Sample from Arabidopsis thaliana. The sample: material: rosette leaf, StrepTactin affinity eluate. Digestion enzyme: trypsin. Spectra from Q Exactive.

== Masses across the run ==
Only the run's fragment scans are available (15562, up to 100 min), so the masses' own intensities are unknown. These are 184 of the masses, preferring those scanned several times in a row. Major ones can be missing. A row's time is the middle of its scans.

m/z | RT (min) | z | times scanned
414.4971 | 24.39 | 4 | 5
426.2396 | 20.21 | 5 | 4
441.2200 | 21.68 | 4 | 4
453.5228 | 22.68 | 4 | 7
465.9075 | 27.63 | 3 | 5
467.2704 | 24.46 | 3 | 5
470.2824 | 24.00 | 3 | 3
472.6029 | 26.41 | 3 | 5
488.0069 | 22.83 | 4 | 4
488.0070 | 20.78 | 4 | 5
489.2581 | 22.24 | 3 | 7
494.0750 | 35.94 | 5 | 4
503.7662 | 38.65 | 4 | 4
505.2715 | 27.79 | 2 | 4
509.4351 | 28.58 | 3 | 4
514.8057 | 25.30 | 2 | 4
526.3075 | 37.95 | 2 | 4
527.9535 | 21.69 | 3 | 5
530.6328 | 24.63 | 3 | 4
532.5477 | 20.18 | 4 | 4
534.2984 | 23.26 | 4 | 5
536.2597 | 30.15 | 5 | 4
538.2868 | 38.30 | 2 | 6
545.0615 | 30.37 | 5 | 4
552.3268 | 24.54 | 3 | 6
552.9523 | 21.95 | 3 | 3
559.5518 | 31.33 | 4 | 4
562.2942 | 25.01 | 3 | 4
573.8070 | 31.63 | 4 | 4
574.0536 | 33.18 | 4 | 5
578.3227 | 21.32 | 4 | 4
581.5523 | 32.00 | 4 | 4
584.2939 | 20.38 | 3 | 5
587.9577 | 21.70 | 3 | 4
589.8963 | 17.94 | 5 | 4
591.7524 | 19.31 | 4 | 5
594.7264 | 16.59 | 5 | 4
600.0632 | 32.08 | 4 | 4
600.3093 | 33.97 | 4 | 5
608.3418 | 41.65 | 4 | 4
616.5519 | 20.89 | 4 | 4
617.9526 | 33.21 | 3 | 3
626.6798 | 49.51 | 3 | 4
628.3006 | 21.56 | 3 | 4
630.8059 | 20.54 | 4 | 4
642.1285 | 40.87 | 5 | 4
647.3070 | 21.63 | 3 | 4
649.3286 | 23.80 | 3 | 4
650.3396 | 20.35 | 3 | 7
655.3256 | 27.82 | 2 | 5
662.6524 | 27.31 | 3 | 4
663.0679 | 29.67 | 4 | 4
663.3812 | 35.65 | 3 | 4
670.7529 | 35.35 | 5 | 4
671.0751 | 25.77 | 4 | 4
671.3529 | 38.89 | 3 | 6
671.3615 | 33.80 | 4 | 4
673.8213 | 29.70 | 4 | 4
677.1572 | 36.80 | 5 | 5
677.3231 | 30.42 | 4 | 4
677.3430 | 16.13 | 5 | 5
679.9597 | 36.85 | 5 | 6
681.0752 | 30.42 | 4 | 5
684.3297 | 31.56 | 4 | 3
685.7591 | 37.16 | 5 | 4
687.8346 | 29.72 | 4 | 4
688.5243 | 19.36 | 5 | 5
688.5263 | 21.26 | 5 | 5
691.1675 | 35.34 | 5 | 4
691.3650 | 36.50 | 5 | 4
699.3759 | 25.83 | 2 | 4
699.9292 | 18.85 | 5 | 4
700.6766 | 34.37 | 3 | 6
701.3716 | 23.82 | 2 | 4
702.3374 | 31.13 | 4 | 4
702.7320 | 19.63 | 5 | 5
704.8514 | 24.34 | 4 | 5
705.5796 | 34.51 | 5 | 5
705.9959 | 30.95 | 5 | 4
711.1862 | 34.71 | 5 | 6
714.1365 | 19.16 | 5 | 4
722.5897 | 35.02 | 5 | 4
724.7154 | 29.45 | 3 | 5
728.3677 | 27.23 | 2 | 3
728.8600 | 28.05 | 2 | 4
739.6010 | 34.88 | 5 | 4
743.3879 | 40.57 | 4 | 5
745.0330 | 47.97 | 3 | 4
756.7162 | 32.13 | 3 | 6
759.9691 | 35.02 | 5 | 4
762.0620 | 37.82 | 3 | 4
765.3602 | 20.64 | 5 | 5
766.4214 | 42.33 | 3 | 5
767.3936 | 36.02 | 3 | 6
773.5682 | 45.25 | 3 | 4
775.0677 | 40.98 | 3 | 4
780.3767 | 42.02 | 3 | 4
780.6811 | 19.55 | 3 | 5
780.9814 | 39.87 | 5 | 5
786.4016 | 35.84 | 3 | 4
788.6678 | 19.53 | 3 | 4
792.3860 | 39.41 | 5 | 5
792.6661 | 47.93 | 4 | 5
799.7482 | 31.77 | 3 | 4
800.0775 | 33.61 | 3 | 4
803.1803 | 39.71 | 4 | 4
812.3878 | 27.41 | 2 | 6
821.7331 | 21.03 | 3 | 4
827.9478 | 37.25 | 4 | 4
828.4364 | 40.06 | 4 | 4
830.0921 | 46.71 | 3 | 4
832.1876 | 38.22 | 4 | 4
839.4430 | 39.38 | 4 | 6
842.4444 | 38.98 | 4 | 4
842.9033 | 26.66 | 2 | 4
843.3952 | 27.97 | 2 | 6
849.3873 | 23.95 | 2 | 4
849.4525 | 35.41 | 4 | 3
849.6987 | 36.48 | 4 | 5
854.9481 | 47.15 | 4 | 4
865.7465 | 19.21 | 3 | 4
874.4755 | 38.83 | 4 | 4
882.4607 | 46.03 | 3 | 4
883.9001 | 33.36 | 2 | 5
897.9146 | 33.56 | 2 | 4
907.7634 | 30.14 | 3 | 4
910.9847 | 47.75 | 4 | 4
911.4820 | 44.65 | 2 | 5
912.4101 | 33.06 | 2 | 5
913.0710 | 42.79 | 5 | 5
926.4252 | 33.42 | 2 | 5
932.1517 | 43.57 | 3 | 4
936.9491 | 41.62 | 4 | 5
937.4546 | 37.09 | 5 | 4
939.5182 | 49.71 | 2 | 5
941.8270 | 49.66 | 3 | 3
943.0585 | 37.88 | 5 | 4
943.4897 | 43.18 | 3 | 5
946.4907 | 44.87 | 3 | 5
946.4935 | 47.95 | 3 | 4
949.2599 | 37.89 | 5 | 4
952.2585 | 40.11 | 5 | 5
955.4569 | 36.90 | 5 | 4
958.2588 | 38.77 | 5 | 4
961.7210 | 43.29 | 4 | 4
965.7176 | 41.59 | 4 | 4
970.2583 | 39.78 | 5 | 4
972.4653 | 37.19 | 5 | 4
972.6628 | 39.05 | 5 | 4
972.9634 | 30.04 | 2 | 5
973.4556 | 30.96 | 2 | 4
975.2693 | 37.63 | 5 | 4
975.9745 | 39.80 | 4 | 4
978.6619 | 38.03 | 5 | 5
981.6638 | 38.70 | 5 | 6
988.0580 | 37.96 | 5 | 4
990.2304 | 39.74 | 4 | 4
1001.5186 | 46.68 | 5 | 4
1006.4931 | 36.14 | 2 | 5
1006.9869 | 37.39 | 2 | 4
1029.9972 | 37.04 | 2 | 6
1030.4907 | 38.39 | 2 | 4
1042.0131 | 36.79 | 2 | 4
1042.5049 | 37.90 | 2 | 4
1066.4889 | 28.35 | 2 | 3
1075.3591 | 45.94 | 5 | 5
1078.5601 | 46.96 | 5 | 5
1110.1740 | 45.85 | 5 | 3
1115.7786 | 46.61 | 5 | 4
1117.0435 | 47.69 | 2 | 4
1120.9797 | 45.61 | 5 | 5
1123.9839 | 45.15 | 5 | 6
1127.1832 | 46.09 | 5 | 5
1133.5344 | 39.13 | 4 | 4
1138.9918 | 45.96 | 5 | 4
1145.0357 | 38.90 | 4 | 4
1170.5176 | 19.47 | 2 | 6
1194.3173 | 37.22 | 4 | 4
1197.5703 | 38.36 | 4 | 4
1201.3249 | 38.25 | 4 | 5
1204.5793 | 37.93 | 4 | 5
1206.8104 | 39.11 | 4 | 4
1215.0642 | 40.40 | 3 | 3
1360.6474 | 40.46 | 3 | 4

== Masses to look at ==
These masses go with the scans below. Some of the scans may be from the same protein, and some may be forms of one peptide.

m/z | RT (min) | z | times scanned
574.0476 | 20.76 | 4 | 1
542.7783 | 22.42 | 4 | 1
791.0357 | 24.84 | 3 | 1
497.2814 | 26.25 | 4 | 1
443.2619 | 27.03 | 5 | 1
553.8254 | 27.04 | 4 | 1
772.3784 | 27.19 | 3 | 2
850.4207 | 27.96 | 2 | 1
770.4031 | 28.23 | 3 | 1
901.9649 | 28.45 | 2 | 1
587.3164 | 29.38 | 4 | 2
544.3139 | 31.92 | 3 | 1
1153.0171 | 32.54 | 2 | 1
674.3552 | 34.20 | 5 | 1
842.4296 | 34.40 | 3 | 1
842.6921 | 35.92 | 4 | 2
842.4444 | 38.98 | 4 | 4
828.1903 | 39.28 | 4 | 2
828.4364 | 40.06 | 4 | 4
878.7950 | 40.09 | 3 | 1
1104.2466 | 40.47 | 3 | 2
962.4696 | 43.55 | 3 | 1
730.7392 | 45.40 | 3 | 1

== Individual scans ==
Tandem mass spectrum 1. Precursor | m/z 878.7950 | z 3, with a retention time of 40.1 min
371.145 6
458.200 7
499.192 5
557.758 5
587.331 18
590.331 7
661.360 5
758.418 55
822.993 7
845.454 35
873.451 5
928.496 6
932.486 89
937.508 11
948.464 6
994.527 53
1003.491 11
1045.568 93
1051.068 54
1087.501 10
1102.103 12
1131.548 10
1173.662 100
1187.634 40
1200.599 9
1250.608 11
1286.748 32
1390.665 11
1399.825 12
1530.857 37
Fragment ions:
587.331	y11²⁺
590.331	y5
661.360	y6
758.418	y7
845.454	y8
928.496	y17-NH3²⁺
932.486	y9
994.527	y18²⁺
1045.568	y10
1051.068	y19²⁺
1173.662	y11
1286.748	y12
1399.825	y13
1530.857	y14
Candidate: FNGNTLDNDIMLIKLSSPATLNSR
P(correct): 0.99

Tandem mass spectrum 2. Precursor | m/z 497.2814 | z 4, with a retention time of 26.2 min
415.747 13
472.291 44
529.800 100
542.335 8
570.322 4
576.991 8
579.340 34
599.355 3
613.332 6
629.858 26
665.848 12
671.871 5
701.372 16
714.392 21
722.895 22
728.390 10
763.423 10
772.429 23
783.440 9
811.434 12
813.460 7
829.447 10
Fragment ions: none
Candidate: no confident match

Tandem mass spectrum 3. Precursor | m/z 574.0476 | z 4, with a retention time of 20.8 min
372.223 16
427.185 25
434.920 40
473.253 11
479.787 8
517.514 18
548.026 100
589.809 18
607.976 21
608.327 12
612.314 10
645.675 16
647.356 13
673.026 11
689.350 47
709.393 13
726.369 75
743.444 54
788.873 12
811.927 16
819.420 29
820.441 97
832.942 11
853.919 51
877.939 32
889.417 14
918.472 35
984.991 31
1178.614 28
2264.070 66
Fragment ions:
589.809	y11²⁺
647.356	y6
689.350	y19³⁺
811.927	y15-NH3²⁺
819.420	y8
820.441	y15²⁺
877.939	y16²⁺
918.472	y17-H2O²⁺
984.991	y18²⁺
1178.614	y11
Candidate: INPDVDPQVHPYVATGNKNSK
P(correct): 0.90

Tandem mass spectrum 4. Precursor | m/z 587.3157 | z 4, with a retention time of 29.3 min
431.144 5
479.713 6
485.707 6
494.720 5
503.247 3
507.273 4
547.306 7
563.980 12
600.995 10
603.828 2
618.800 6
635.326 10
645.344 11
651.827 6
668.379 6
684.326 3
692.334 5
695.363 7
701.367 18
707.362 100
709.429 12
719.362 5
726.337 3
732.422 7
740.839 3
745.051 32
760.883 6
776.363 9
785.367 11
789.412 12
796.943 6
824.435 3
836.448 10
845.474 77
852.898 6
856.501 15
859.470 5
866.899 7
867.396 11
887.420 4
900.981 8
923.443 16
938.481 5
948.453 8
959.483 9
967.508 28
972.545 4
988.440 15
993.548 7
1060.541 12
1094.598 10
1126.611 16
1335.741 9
Fragment ions:
431.144	int(GEDE)
563.980	y14³⁺
645.344	y16³⁺
668.379	y11²⁺
707.362	y18³⁺
709.429	y6
732.422	y12²⁺
745.051	y19³⁺
796.943	y13²⁺
836.448	y14-H2O²⁺
845.474	y14²⁺
856.501	y7
900.981	y15-H2O²⁺
967.508	y16²⁺
993.548	y8
1060.541	y18²⁺
1094.598	y9
1335.741	y11
Candidate: LLGEDEPEKLQTHFSAYIKK
P(correct): 0.99

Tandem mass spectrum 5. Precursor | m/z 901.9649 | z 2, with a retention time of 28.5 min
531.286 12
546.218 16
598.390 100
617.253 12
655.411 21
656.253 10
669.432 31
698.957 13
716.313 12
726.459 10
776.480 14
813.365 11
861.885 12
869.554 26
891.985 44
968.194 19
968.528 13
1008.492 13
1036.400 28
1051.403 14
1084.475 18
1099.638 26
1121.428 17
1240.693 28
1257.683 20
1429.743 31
Fragment ions:
546.218	b6
598.390	y5
617.253	b7
669.432	y6
869.554	y8
1099.638	y10
1240.693	y12-NH3
1257.683	y12
1429.743	y14
Candidate: [+57.0215]-ASASGDASTESIAPLQLK
P(correct): 0.35

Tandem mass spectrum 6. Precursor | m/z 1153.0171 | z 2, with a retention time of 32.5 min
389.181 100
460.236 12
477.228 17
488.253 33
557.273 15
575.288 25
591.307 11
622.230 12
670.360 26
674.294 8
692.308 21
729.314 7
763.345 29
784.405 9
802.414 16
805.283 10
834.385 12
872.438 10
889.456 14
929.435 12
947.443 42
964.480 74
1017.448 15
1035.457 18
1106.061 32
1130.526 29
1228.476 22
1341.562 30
Fragment ions:
557.273	y5-H2O
575.288	y5
670.360	y6-H2O
784.405	y7-H2O
802.414	y7
889.456	y8
1228.476	b11
Candidate: NEPDVDDKDEASTSNLEPAMK
P(correct): 0.60

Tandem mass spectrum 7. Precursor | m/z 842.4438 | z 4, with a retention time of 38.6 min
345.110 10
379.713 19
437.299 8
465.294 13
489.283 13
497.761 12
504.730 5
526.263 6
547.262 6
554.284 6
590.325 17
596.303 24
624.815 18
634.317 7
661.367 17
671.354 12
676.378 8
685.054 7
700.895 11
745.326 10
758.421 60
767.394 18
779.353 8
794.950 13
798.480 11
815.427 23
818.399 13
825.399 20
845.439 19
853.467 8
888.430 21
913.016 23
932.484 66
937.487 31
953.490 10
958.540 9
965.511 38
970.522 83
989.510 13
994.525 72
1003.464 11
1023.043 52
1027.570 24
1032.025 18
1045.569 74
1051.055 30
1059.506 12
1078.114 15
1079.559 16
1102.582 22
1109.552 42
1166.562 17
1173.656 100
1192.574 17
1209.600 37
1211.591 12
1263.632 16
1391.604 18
Fragment ions:
379.713	y7²⁺
489.283	y4
497.761	b9²⁺
590.325	y5
596.303	b11-H2O²⁺
661.367	y6
676.378	b6
758.421	y7
845.439	y8
932.484	y9
937.487	b8
965.511	y17²⁺
994.525	b9
1023.043	y18²⁺
1027.570	y10-H2O
1032.025	b18-H2O²⁺
1045.569	y10
1079.559	y19²⁺
1173.656	y11
1192.574	b11-NH3
1209.600	b11
1263.632	y23-H2O²⁺
Candidate: IITHPNFNGNTLDNDIM[+57.0215]LIKLSSPATLNSR
P(correct): 0.15
Lower-ranked matches: IITHPNFNGNTLDND[+57.0215]IMLIKLSSPATLNSR (0.10); IITHPNFNGNTLD[+57.0215]NDIMLIKLSSPATLNSR (0.10)
Positional isomers that this scan does not fully resolve.

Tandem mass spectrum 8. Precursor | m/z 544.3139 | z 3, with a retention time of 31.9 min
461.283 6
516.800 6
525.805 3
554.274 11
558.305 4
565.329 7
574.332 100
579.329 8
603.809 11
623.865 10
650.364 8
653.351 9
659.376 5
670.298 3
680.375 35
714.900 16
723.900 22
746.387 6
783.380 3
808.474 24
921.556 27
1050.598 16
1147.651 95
Fragment ions:
461.283	y8²⁺
516.800	y9-H2O²⁺
525.805	y9²⁺
565.329	y10-H2O²⁺
574.332	y10²⁺
579.329	y5
623.865	y11²⁺
659.376	y12²⁺
680.375	y6
714.900	y13-H2O²⁺
723.900	y13²⁺
808.474	y7
921.556	y8
1050.598	y9
1147.651	y10
Candidate: AIEAVPELKTYLGAR
P(correct): 0.99

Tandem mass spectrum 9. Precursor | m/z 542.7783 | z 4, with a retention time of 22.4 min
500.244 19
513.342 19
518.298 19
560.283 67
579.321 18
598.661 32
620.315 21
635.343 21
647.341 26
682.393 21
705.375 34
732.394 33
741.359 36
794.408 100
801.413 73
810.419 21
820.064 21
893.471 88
Fragment ions:
518.298	y4
560.283	y9²⁺
647.341	y5
794.408	y6
893.471	y7
Candidate: TFSTIKEQNPEVFENKEK
P(correct): 0.90

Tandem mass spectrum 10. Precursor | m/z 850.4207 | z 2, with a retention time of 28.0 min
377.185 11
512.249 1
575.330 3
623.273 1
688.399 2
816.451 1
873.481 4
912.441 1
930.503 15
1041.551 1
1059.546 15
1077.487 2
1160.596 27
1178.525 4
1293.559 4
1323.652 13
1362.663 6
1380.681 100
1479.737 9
Fragment ions:
377.185	b4
1323.652	b13
1362.663	y13-H2O
1380.681	y13
Candidate: TAFGVSFEGTVLNSDR
P(correct): 0.60

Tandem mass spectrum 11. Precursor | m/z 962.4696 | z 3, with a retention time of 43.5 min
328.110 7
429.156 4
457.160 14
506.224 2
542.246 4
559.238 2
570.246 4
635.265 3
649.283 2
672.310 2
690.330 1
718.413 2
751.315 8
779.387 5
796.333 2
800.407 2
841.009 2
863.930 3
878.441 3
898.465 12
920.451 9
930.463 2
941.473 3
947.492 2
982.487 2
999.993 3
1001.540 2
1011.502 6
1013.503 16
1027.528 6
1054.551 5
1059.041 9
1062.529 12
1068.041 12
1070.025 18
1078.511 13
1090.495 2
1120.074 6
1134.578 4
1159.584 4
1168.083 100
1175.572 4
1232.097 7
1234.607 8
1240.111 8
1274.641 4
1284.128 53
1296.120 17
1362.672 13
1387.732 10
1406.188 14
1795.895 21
Fragment ions:
457.160	int(PDDE)
506.224	b4
635.265	b5
751.315	y6
898.465	b15²⁺
1011.502	b17²⁺
1059.041	b18-H2O²⁺
1068.041	b18²⁺
1078.511	b9
1090.495	y9
1175.572	b10
1296.120	b22²⁺
1795.895	b15
Candidate: VNYEEISKDPMKFLTPEIPDDEIY
P(correct): 0.90

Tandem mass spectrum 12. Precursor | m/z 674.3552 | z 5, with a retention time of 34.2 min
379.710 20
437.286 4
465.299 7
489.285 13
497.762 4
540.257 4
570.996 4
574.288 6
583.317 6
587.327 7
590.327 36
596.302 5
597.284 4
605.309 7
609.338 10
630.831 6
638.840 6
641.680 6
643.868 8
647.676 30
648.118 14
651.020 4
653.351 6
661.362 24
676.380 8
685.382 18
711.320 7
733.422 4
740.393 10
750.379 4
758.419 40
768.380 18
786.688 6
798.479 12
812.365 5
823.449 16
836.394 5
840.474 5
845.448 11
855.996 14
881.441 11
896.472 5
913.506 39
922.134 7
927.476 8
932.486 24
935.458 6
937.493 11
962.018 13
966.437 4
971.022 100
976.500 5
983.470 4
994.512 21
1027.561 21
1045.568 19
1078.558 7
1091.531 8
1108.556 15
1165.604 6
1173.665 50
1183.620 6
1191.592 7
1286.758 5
Compared with scan 1, the neutral mass is about 733.38 Da heavier. Shared peaks include that scan's y5, y6, y7, y8, y9 and y10.
Fragment ions:
379.710	y7²⁺
489.285	y4
497.762	b9²⁺
590.327	y5
596.302	b11-H2O²⁺
605.309	b11²⁺
661.362	y6
676.380	b6
758.419	y7
823.449	b7
845.448	y8
881.441	b16-H2O²⁺
932.486	y9
937.493	b8
976.500	b9-H2O
994.512	b9
1027.561	y10-H2O
1045.568	y10
1091.531	b10-NH3
1108.556	b10
1191.592	b11-H2O
Candidate: IITHPNFNGNTLDNDIM[+15.9949]LIK[+42.0106]LSSPATLNSR
P(correct): 0.90

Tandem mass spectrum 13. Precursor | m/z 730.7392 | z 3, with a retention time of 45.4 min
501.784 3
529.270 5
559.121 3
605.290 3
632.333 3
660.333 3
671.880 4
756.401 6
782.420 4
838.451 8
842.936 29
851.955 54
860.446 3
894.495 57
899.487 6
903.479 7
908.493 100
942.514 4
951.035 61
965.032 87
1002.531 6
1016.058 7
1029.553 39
Fragment ions:
529.270	b5
671.880	b13²⁺
756.401	b8
842.936	b17-H2O²⁺
851.955	b17²⁺
899.487	b18-H2O²⁺
903.479	b9
908.493	b18²⁺
965.032	b19²⁺
1002.531	b10
1029.553	b20²⁺
Candidate: ISRGDGGLFVLAREGSSLLEL isolated at M+1
P(correct): 0.90

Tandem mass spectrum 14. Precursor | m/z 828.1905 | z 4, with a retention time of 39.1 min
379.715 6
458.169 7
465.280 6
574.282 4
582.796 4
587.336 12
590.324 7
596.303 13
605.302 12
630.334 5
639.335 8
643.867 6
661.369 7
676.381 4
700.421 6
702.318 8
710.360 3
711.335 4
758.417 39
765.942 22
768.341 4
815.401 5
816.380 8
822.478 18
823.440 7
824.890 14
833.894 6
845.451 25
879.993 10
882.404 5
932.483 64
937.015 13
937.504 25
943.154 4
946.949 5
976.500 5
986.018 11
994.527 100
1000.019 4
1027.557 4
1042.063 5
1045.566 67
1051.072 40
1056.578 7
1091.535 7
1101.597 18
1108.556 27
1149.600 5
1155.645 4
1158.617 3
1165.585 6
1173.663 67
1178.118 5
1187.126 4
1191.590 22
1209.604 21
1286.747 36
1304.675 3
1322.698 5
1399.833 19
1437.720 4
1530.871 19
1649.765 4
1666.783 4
Relative to scan 1, this peptide measures about 675.37 Da heavier. Recurring here: scan 1's y9, y10, y11, y11²⁺, y12, y13, y14 and y19²⁺.
Fragment ions:
379.715	y7²⁺
465.280	b4
587.336	y11²⁺
590.324	y5
596.303	b11-H2O²⁺
605.302	b11²⁺
643.867	y12²⁺
661.369	y6
676.381	b6
700.421	y13²⁺
710.360	b13-H2O²⁺
758.417	y7
765.942	y14²⁺
822.478	y15²⁺
823.440	b7
824.890	b15-H2O²⁺
833.894	b15²⁺
845.451	y8
879.993	y16²⁺
932.483	y9
937.015	y17²⁺
937.504	b8
946.949	b17-H2O²⁺
976.500	b9-H2O
986.018	y18-NH3²⁺
994.527	b9
1027.557	y10-H2O
1042.063	y19-H2O²⁺
1045.566	y10
1051.072	y19²⁺
1091.535	b10-NH3
1101.597	y20²⁺
1108.556	b10
1149.600	y21-H2O²⁺
1155.645	y11-H2O
1158.617	y21²⁺
1173.663	y11
1178.118	y22-H2O²⁺
1187.126	y22²⁺
1191.590	b11-H2O
1209.604	b11
1286.747	y12
1304.675	b12-H2O
1322.698	b12
1399.833	y13
1437.720	b13
1530.871	y14
1649.765	b15-NH3
1666.783	b15
Candidate: IITHPNFNGNTLDNDIMLIKLSSPATLNSR
P(correct): 0.99

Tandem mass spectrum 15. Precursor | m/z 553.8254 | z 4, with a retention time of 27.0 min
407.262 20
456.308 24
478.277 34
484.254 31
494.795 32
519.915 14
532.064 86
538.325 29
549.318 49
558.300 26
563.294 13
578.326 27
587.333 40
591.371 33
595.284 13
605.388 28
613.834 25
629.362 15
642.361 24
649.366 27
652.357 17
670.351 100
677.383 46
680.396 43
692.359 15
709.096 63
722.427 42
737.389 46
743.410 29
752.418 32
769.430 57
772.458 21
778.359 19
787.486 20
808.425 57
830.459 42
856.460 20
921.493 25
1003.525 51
Fragment ions:
549.318	precursor-H2O⁴⁺
605.388	y11²⁺
642.361	a6
652.357	b6-H2O
670.351	b6
709.096	y19³⁺
722.427	y13²⁺
769.430	b7
830.459	b15²⁺
856.460	b8
1003.525	b9
Candidate: SPSRIEVSFKEGTLKPPVIK
P(correct): 0.90

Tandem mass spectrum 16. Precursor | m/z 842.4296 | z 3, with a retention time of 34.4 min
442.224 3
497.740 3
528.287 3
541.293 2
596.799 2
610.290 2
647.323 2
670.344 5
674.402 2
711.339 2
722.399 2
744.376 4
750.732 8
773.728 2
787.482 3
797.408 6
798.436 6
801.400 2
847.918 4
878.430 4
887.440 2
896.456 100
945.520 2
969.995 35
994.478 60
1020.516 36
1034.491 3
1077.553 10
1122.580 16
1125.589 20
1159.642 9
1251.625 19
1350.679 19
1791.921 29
Fragment ions:
497.740	y8²⁺
610.290	y5
711.339	y6
797.408	y14²⁺
847.918	y15²⁺
887.440	y16-H2O²⁺
896.456	y16²⁺
969.995	y17²⁺
994.478	y8
1020.516	y18²⁺
1122.580	y9
1125.589	y20²⁺
1251.625	y10
1350.679	y11
1791.921	y16
Candidate: STSPLTFPTSGVVEKPWTSYNAR
P(correct): 0.99

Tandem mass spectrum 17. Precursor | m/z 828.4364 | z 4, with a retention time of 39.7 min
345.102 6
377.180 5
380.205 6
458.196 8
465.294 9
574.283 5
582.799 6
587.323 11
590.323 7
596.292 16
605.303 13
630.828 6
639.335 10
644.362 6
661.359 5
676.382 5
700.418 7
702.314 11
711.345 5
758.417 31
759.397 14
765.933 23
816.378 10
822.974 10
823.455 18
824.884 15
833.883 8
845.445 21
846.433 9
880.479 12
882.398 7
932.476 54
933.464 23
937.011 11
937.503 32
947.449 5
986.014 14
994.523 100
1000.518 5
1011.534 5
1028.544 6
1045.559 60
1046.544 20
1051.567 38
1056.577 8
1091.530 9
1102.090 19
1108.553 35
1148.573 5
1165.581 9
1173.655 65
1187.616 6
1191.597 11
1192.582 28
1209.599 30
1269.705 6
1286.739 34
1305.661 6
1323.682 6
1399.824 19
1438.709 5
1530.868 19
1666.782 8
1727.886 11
Fragment ions: none
Candidate: no peptide assigned

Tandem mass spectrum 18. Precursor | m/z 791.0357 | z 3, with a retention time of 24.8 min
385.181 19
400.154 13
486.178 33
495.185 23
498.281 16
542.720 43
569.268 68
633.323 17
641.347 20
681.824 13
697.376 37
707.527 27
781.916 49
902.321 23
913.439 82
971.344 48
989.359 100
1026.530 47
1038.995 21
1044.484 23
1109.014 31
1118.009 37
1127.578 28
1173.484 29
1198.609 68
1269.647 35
Fragment ions:
385.181	y3
486.178	b9-H2O²⁺
495.185	b9²⁺
542.720	b10-H2O²⁺
569.268	y5
902.321	b8
913.439	y8
971.344	b9-H2O
989.359	b9
1026.530	y9
1109.014	y21-NH3²⁺
1127.578	y10
1173.484	b11
1198.609	y11
1269.647	y12
Candidate: HFDGSEDNSLAATLSEKPSQTH
P(correct): 0.99

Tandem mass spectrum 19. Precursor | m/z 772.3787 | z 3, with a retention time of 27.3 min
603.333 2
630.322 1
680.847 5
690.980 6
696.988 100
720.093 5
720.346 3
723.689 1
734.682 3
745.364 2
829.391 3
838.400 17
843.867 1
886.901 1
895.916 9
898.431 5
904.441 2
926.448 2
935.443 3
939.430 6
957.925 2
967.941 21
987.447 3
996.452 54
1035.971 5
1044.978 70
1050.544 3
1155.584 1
Fragment ions:
630.322	y11²⁺
680.847	y12²⁺
696.988	y20³⁺
734.682	y21³⁺
745.364	y13²⁺
829.391	y15-H2O²⁺
838.400	y15²⁺
886.901	y16-H2O²⁺
895.916	y16²⁺
939.430	y17²⁺
967.941	y18²⁺
987.447	y19-H2O²⁺
996.452	y19²⁺
1035.971	y20-H2O²⁺
1044.978	y20²⁺
1155.584	y10-NH3
Candidate: ILPGGSDEGETSIEQAGRDVER
P(correct): 0.90

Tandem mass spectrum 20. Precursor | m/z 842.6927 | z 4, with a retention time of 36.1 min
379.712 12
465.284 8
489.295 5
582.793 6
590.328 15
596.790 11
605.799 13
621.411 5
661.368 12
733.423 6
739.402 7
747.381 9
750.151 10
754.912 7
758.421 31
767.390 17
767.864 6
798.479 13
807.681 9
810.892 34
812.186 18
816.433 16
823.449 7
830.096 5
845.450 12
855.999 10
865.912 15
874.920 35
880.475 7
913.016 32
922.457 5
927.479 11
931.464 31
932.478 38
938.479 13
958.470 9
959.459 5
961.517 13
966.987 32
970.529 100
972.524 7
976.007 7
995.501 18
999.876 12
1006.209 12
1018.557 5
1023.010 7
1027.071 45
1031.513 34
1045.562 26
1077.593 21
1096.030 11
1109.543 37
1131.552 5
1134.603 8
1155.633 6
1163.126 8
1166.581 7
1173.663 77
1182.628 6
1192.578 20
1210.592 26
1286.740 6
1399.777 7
The same neutral mass as scan 12, in a different charge state, but 2 min later. The peaks in common include scan 12's b7, y5, y6, y7, y7²⁺, y8, y9 and y10.
Fragment ions:
379.712	y7²⁺
465.284	b4
590.328	y5
596.790	b11-NH3²⁺
661.368	y6
758.421	y7
767.390	b14-H2O²⁺
767.864	b14-NH3²⁺
823.449	b7
845.450	y8
932.478	y9
1045.562	y10
1192.578	b11-NH3
Candidate: IITHPNFNGNTLDNDIM[+15.9949]LIK[+42.0106]LSSPATLNSR
P(correct): 0.85

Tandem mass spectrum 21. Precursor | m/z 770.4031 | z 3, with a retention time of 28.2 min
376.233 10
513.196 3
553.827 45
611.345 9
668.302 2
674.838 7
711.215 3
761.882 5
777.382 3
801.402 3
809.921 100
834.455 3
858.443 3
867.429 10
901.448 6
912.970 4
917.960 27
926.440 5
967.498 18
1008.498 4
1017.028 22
Fragment ions:
513.196	int(PANDD)
553.827	y10²⁺
611.345	y11²⁺
801.402	y15-NH3²⁺
809.921	y15²⁺
867.429	y16²⁺
917.960	y17²⁺
967.498	y18²⁺
1017.028	y19²⁺
Candidate: IYVVTDPANDDPVNPRPGTLR
P(correct): 0.90

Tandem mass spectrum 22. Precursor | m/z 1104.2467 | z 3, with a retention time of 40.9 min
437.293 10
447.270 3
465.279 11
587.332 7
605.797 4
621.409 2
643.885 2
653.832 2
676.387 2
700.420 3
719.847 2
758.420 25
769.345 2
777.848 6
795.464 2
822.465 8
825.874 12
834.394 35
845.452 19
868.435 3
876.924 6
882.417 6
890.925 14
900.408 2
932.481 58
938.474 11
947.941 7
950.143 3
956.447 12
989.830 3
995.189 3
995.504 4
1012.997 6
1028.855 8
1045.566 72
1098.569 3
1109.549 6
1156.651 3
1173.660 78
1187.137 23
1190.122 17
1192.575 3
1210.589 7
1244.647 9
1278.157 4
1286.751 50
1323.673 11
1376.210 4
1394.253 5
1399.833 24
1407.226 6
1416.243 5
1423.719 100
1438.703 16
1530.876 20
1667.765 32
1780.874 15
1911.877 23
Against scan 14, the neutral mass is about 0.99 Da heavier. Recurring here: scan 14's y11, y11²⁺, y12, y13, y13²⁺, y14, y15²⁺ and y22²⁺. Moved by the same mass, divided by the ion's charge: that scan's b8 to 938.474, b9 to 995.504, b10 to 1109.549, b11 to 1210.589, b11²⁺ to 605.797.
Fragment ions:
447.270	b4-H2O
465.279	b4
587.332	y11²⁺
605.797	b11²⁺
643.885	y12²⁺
653.832	b12-NH3²⁺
676.387	b6
700.420	y13²⁺
719.847	b13²⁺
758.420	y7
822.465	y15²⁺
825.874	b15-NH3²⁺
834.394	b15²⁺
845.452	y8
882.417	b16-NH3²⁺
890.925	b16²⁺
932.481	y9
938.474	b8
947.941	b17-NH3²⁺
956.447	b17²⁺
995.504	b9
1012.997	b18²⁺
1028.855	y28³⁺
1045.566	y10
1098.569	precursor-NH3³⁺
1109.549	b10
1156.651	y11-NH3
1173.660	y11
1187.137	y22²⁺
1190.122	b21²⁺
1192.575	b11-H2O
1210.589	b11
1244.647	y23²⁺
1286.751	y12
1323.673	b12
1399.833	y13
1423.719	y26²⁺
1438.703	b13
1530.876	y14
1667.765	b15
1780.874	b16
1911.877	b17
Candidate: IITHPNFN[+0.9840]GNTLDNDIMLIKLSSPATLNSR
P(correct): 0.98

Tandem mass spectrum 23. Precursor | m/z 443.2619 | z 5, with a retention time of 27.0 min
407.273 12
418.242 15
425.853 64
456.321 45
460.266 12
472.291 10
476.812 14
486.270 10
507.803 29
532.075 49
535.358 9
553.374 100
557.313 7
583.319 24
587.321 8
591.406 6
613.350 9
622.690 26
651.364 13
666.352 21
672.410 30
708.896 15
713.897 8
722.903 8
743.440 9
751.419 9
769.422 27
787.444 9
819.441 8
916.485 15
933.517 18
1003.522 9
Fragment ions:
425.853	y19⁵⁺
456.321	y4
476.812	y9²⁺
486.270	int(SRIE)
553.374	y5
557.313	b10-H2O²⁺
583.319	int(PSRIE)
751.419	b7-H2O
769.422	b7
1003.522	b9
Candidate: SPSRIEVSFKEGTLKPPVIK
P(correct): 0.90

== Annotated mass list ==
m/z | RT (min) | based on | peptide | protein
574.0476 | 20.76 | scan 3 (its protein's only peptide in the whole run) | INPDVDPQVHPYVATGNKNSK | LYSA2 (or a close relative) (rests on one peptide)
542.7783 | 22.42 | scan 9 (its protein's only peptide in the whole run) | TFSTIKEQNPEVFENKEK | MRL7 (rests on one peptide)
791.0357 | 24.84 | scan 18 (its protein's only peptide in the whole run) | HFDGSEDNSLAATLSEKPSQTH | RHM1 (rests on one peptide)
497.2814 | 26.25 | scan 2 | unknown | -
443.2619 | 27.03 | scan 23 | SPSRIEVSFKEGTLKPPVIK | PAP3
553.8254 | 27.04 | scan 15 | SPSRIEVSFKEGTLKPPVIK | PAP3
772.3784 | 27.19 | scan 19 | ILPGGSDEGETSIEQAGRDVER | Alanine-tRNA ligase, putative (DUF760) (Q9LP80)
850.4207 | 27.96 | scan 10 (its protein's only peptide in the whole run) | TAFGVSFEGTVLNSDR (uncertain) | CYP71B35, if the peptide is right (rests on one peptide)
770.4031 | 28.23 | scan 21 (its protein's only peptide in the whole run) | IYVVTDPANDDPVNPRPGTLR | At3g27400 (rests on one peptide)
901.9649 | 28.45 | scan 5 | [+57.0215]-ASASGDASTESIAPLQLK (only a guess) | Alanine-tRNA ligase, putative (DUF760) (Q9LP80), if the peptide is right
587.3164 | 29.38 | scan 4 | LLGEDEPEKLQTHFSAYIKK | RPL5A (or a close relative)
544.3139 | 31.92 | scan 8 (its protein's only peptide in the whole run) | AIEAVPELKTYLGAR | RPL6B (or a close relative) (rests on one peptide)
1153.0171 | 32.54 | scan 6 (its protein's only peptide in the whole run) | NEPDVDDKDEASTSNLEPAMK (uncertain) | Uncharacterized protein (A0A654EGI0), if the peptide is right (rests on one peptide)
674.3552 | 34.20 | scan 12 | IITHPNFNGNTLDNDIM[+15.9949]LIK[+42.0106]LSSPATLNSR | Trypsin (P00761) of Sus scrofa, a contaminant
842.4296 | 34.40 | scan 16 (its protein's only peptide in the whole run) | STSPLTFPTSGVVEKPWTSYNAR | CARA (rests on one peptide)
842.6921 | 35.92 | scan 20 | IITHPNFNGNTLDNDIM[+15.9949]LIK[+42.0106]LSSPATLNSR | Trypsin (P00761) of Sus scrofa, a contaminant
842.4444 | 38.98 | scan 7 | IITHPNFNGNTLDNDIM[+57.0215]LIKLSSPATLNSR (only a guess) | Trypsin (P00761) of Sus scrofa, a contaminant, if the peptide is right
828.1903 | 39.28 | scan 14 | IITHPNFNGNTLDNDIMLIKLSSPATLNSR | Trypsin (P00761) of Sus scrofa, a contaminant
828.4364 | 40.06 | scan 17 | unknown | -
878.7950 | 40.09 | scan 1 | FNGNTLDNDIMLIKLSSPATLNSR | Trypsin (P00761) of Sus scrofa, a contaminant
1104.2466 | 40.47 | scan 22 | IITHPNFN[+0.9840]GNTLDNDIMLIKLSSPATLNSR | Trypsin (P00761) of Sus scrofa, a contaminant
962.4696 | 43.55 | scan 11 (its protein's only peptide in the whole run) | VNYEEISKDPMKFLTPEIPDDEIY | CLPP4 (rests on one peptide)
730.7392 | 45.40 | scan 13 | ISRGDGGLFVLAREGSSLLEL isolated at M+1 | PAP3

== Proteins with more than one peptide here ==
- Scans 1, 12, 14, 20 and 22: 2 peptides of Trypsin (P00761, Sus scrofa), a common contaminant. These scans cover residues 78-107 of its 231 residues. Scan 7 may belong here too.
- Scans 13, 15 and 23: 2 peptides of Probable plastid-lipid-associated protein 3, chloroplastic (PAP3, O82291). These scans cover residues 268-287 and 356-376 of its 376 residues.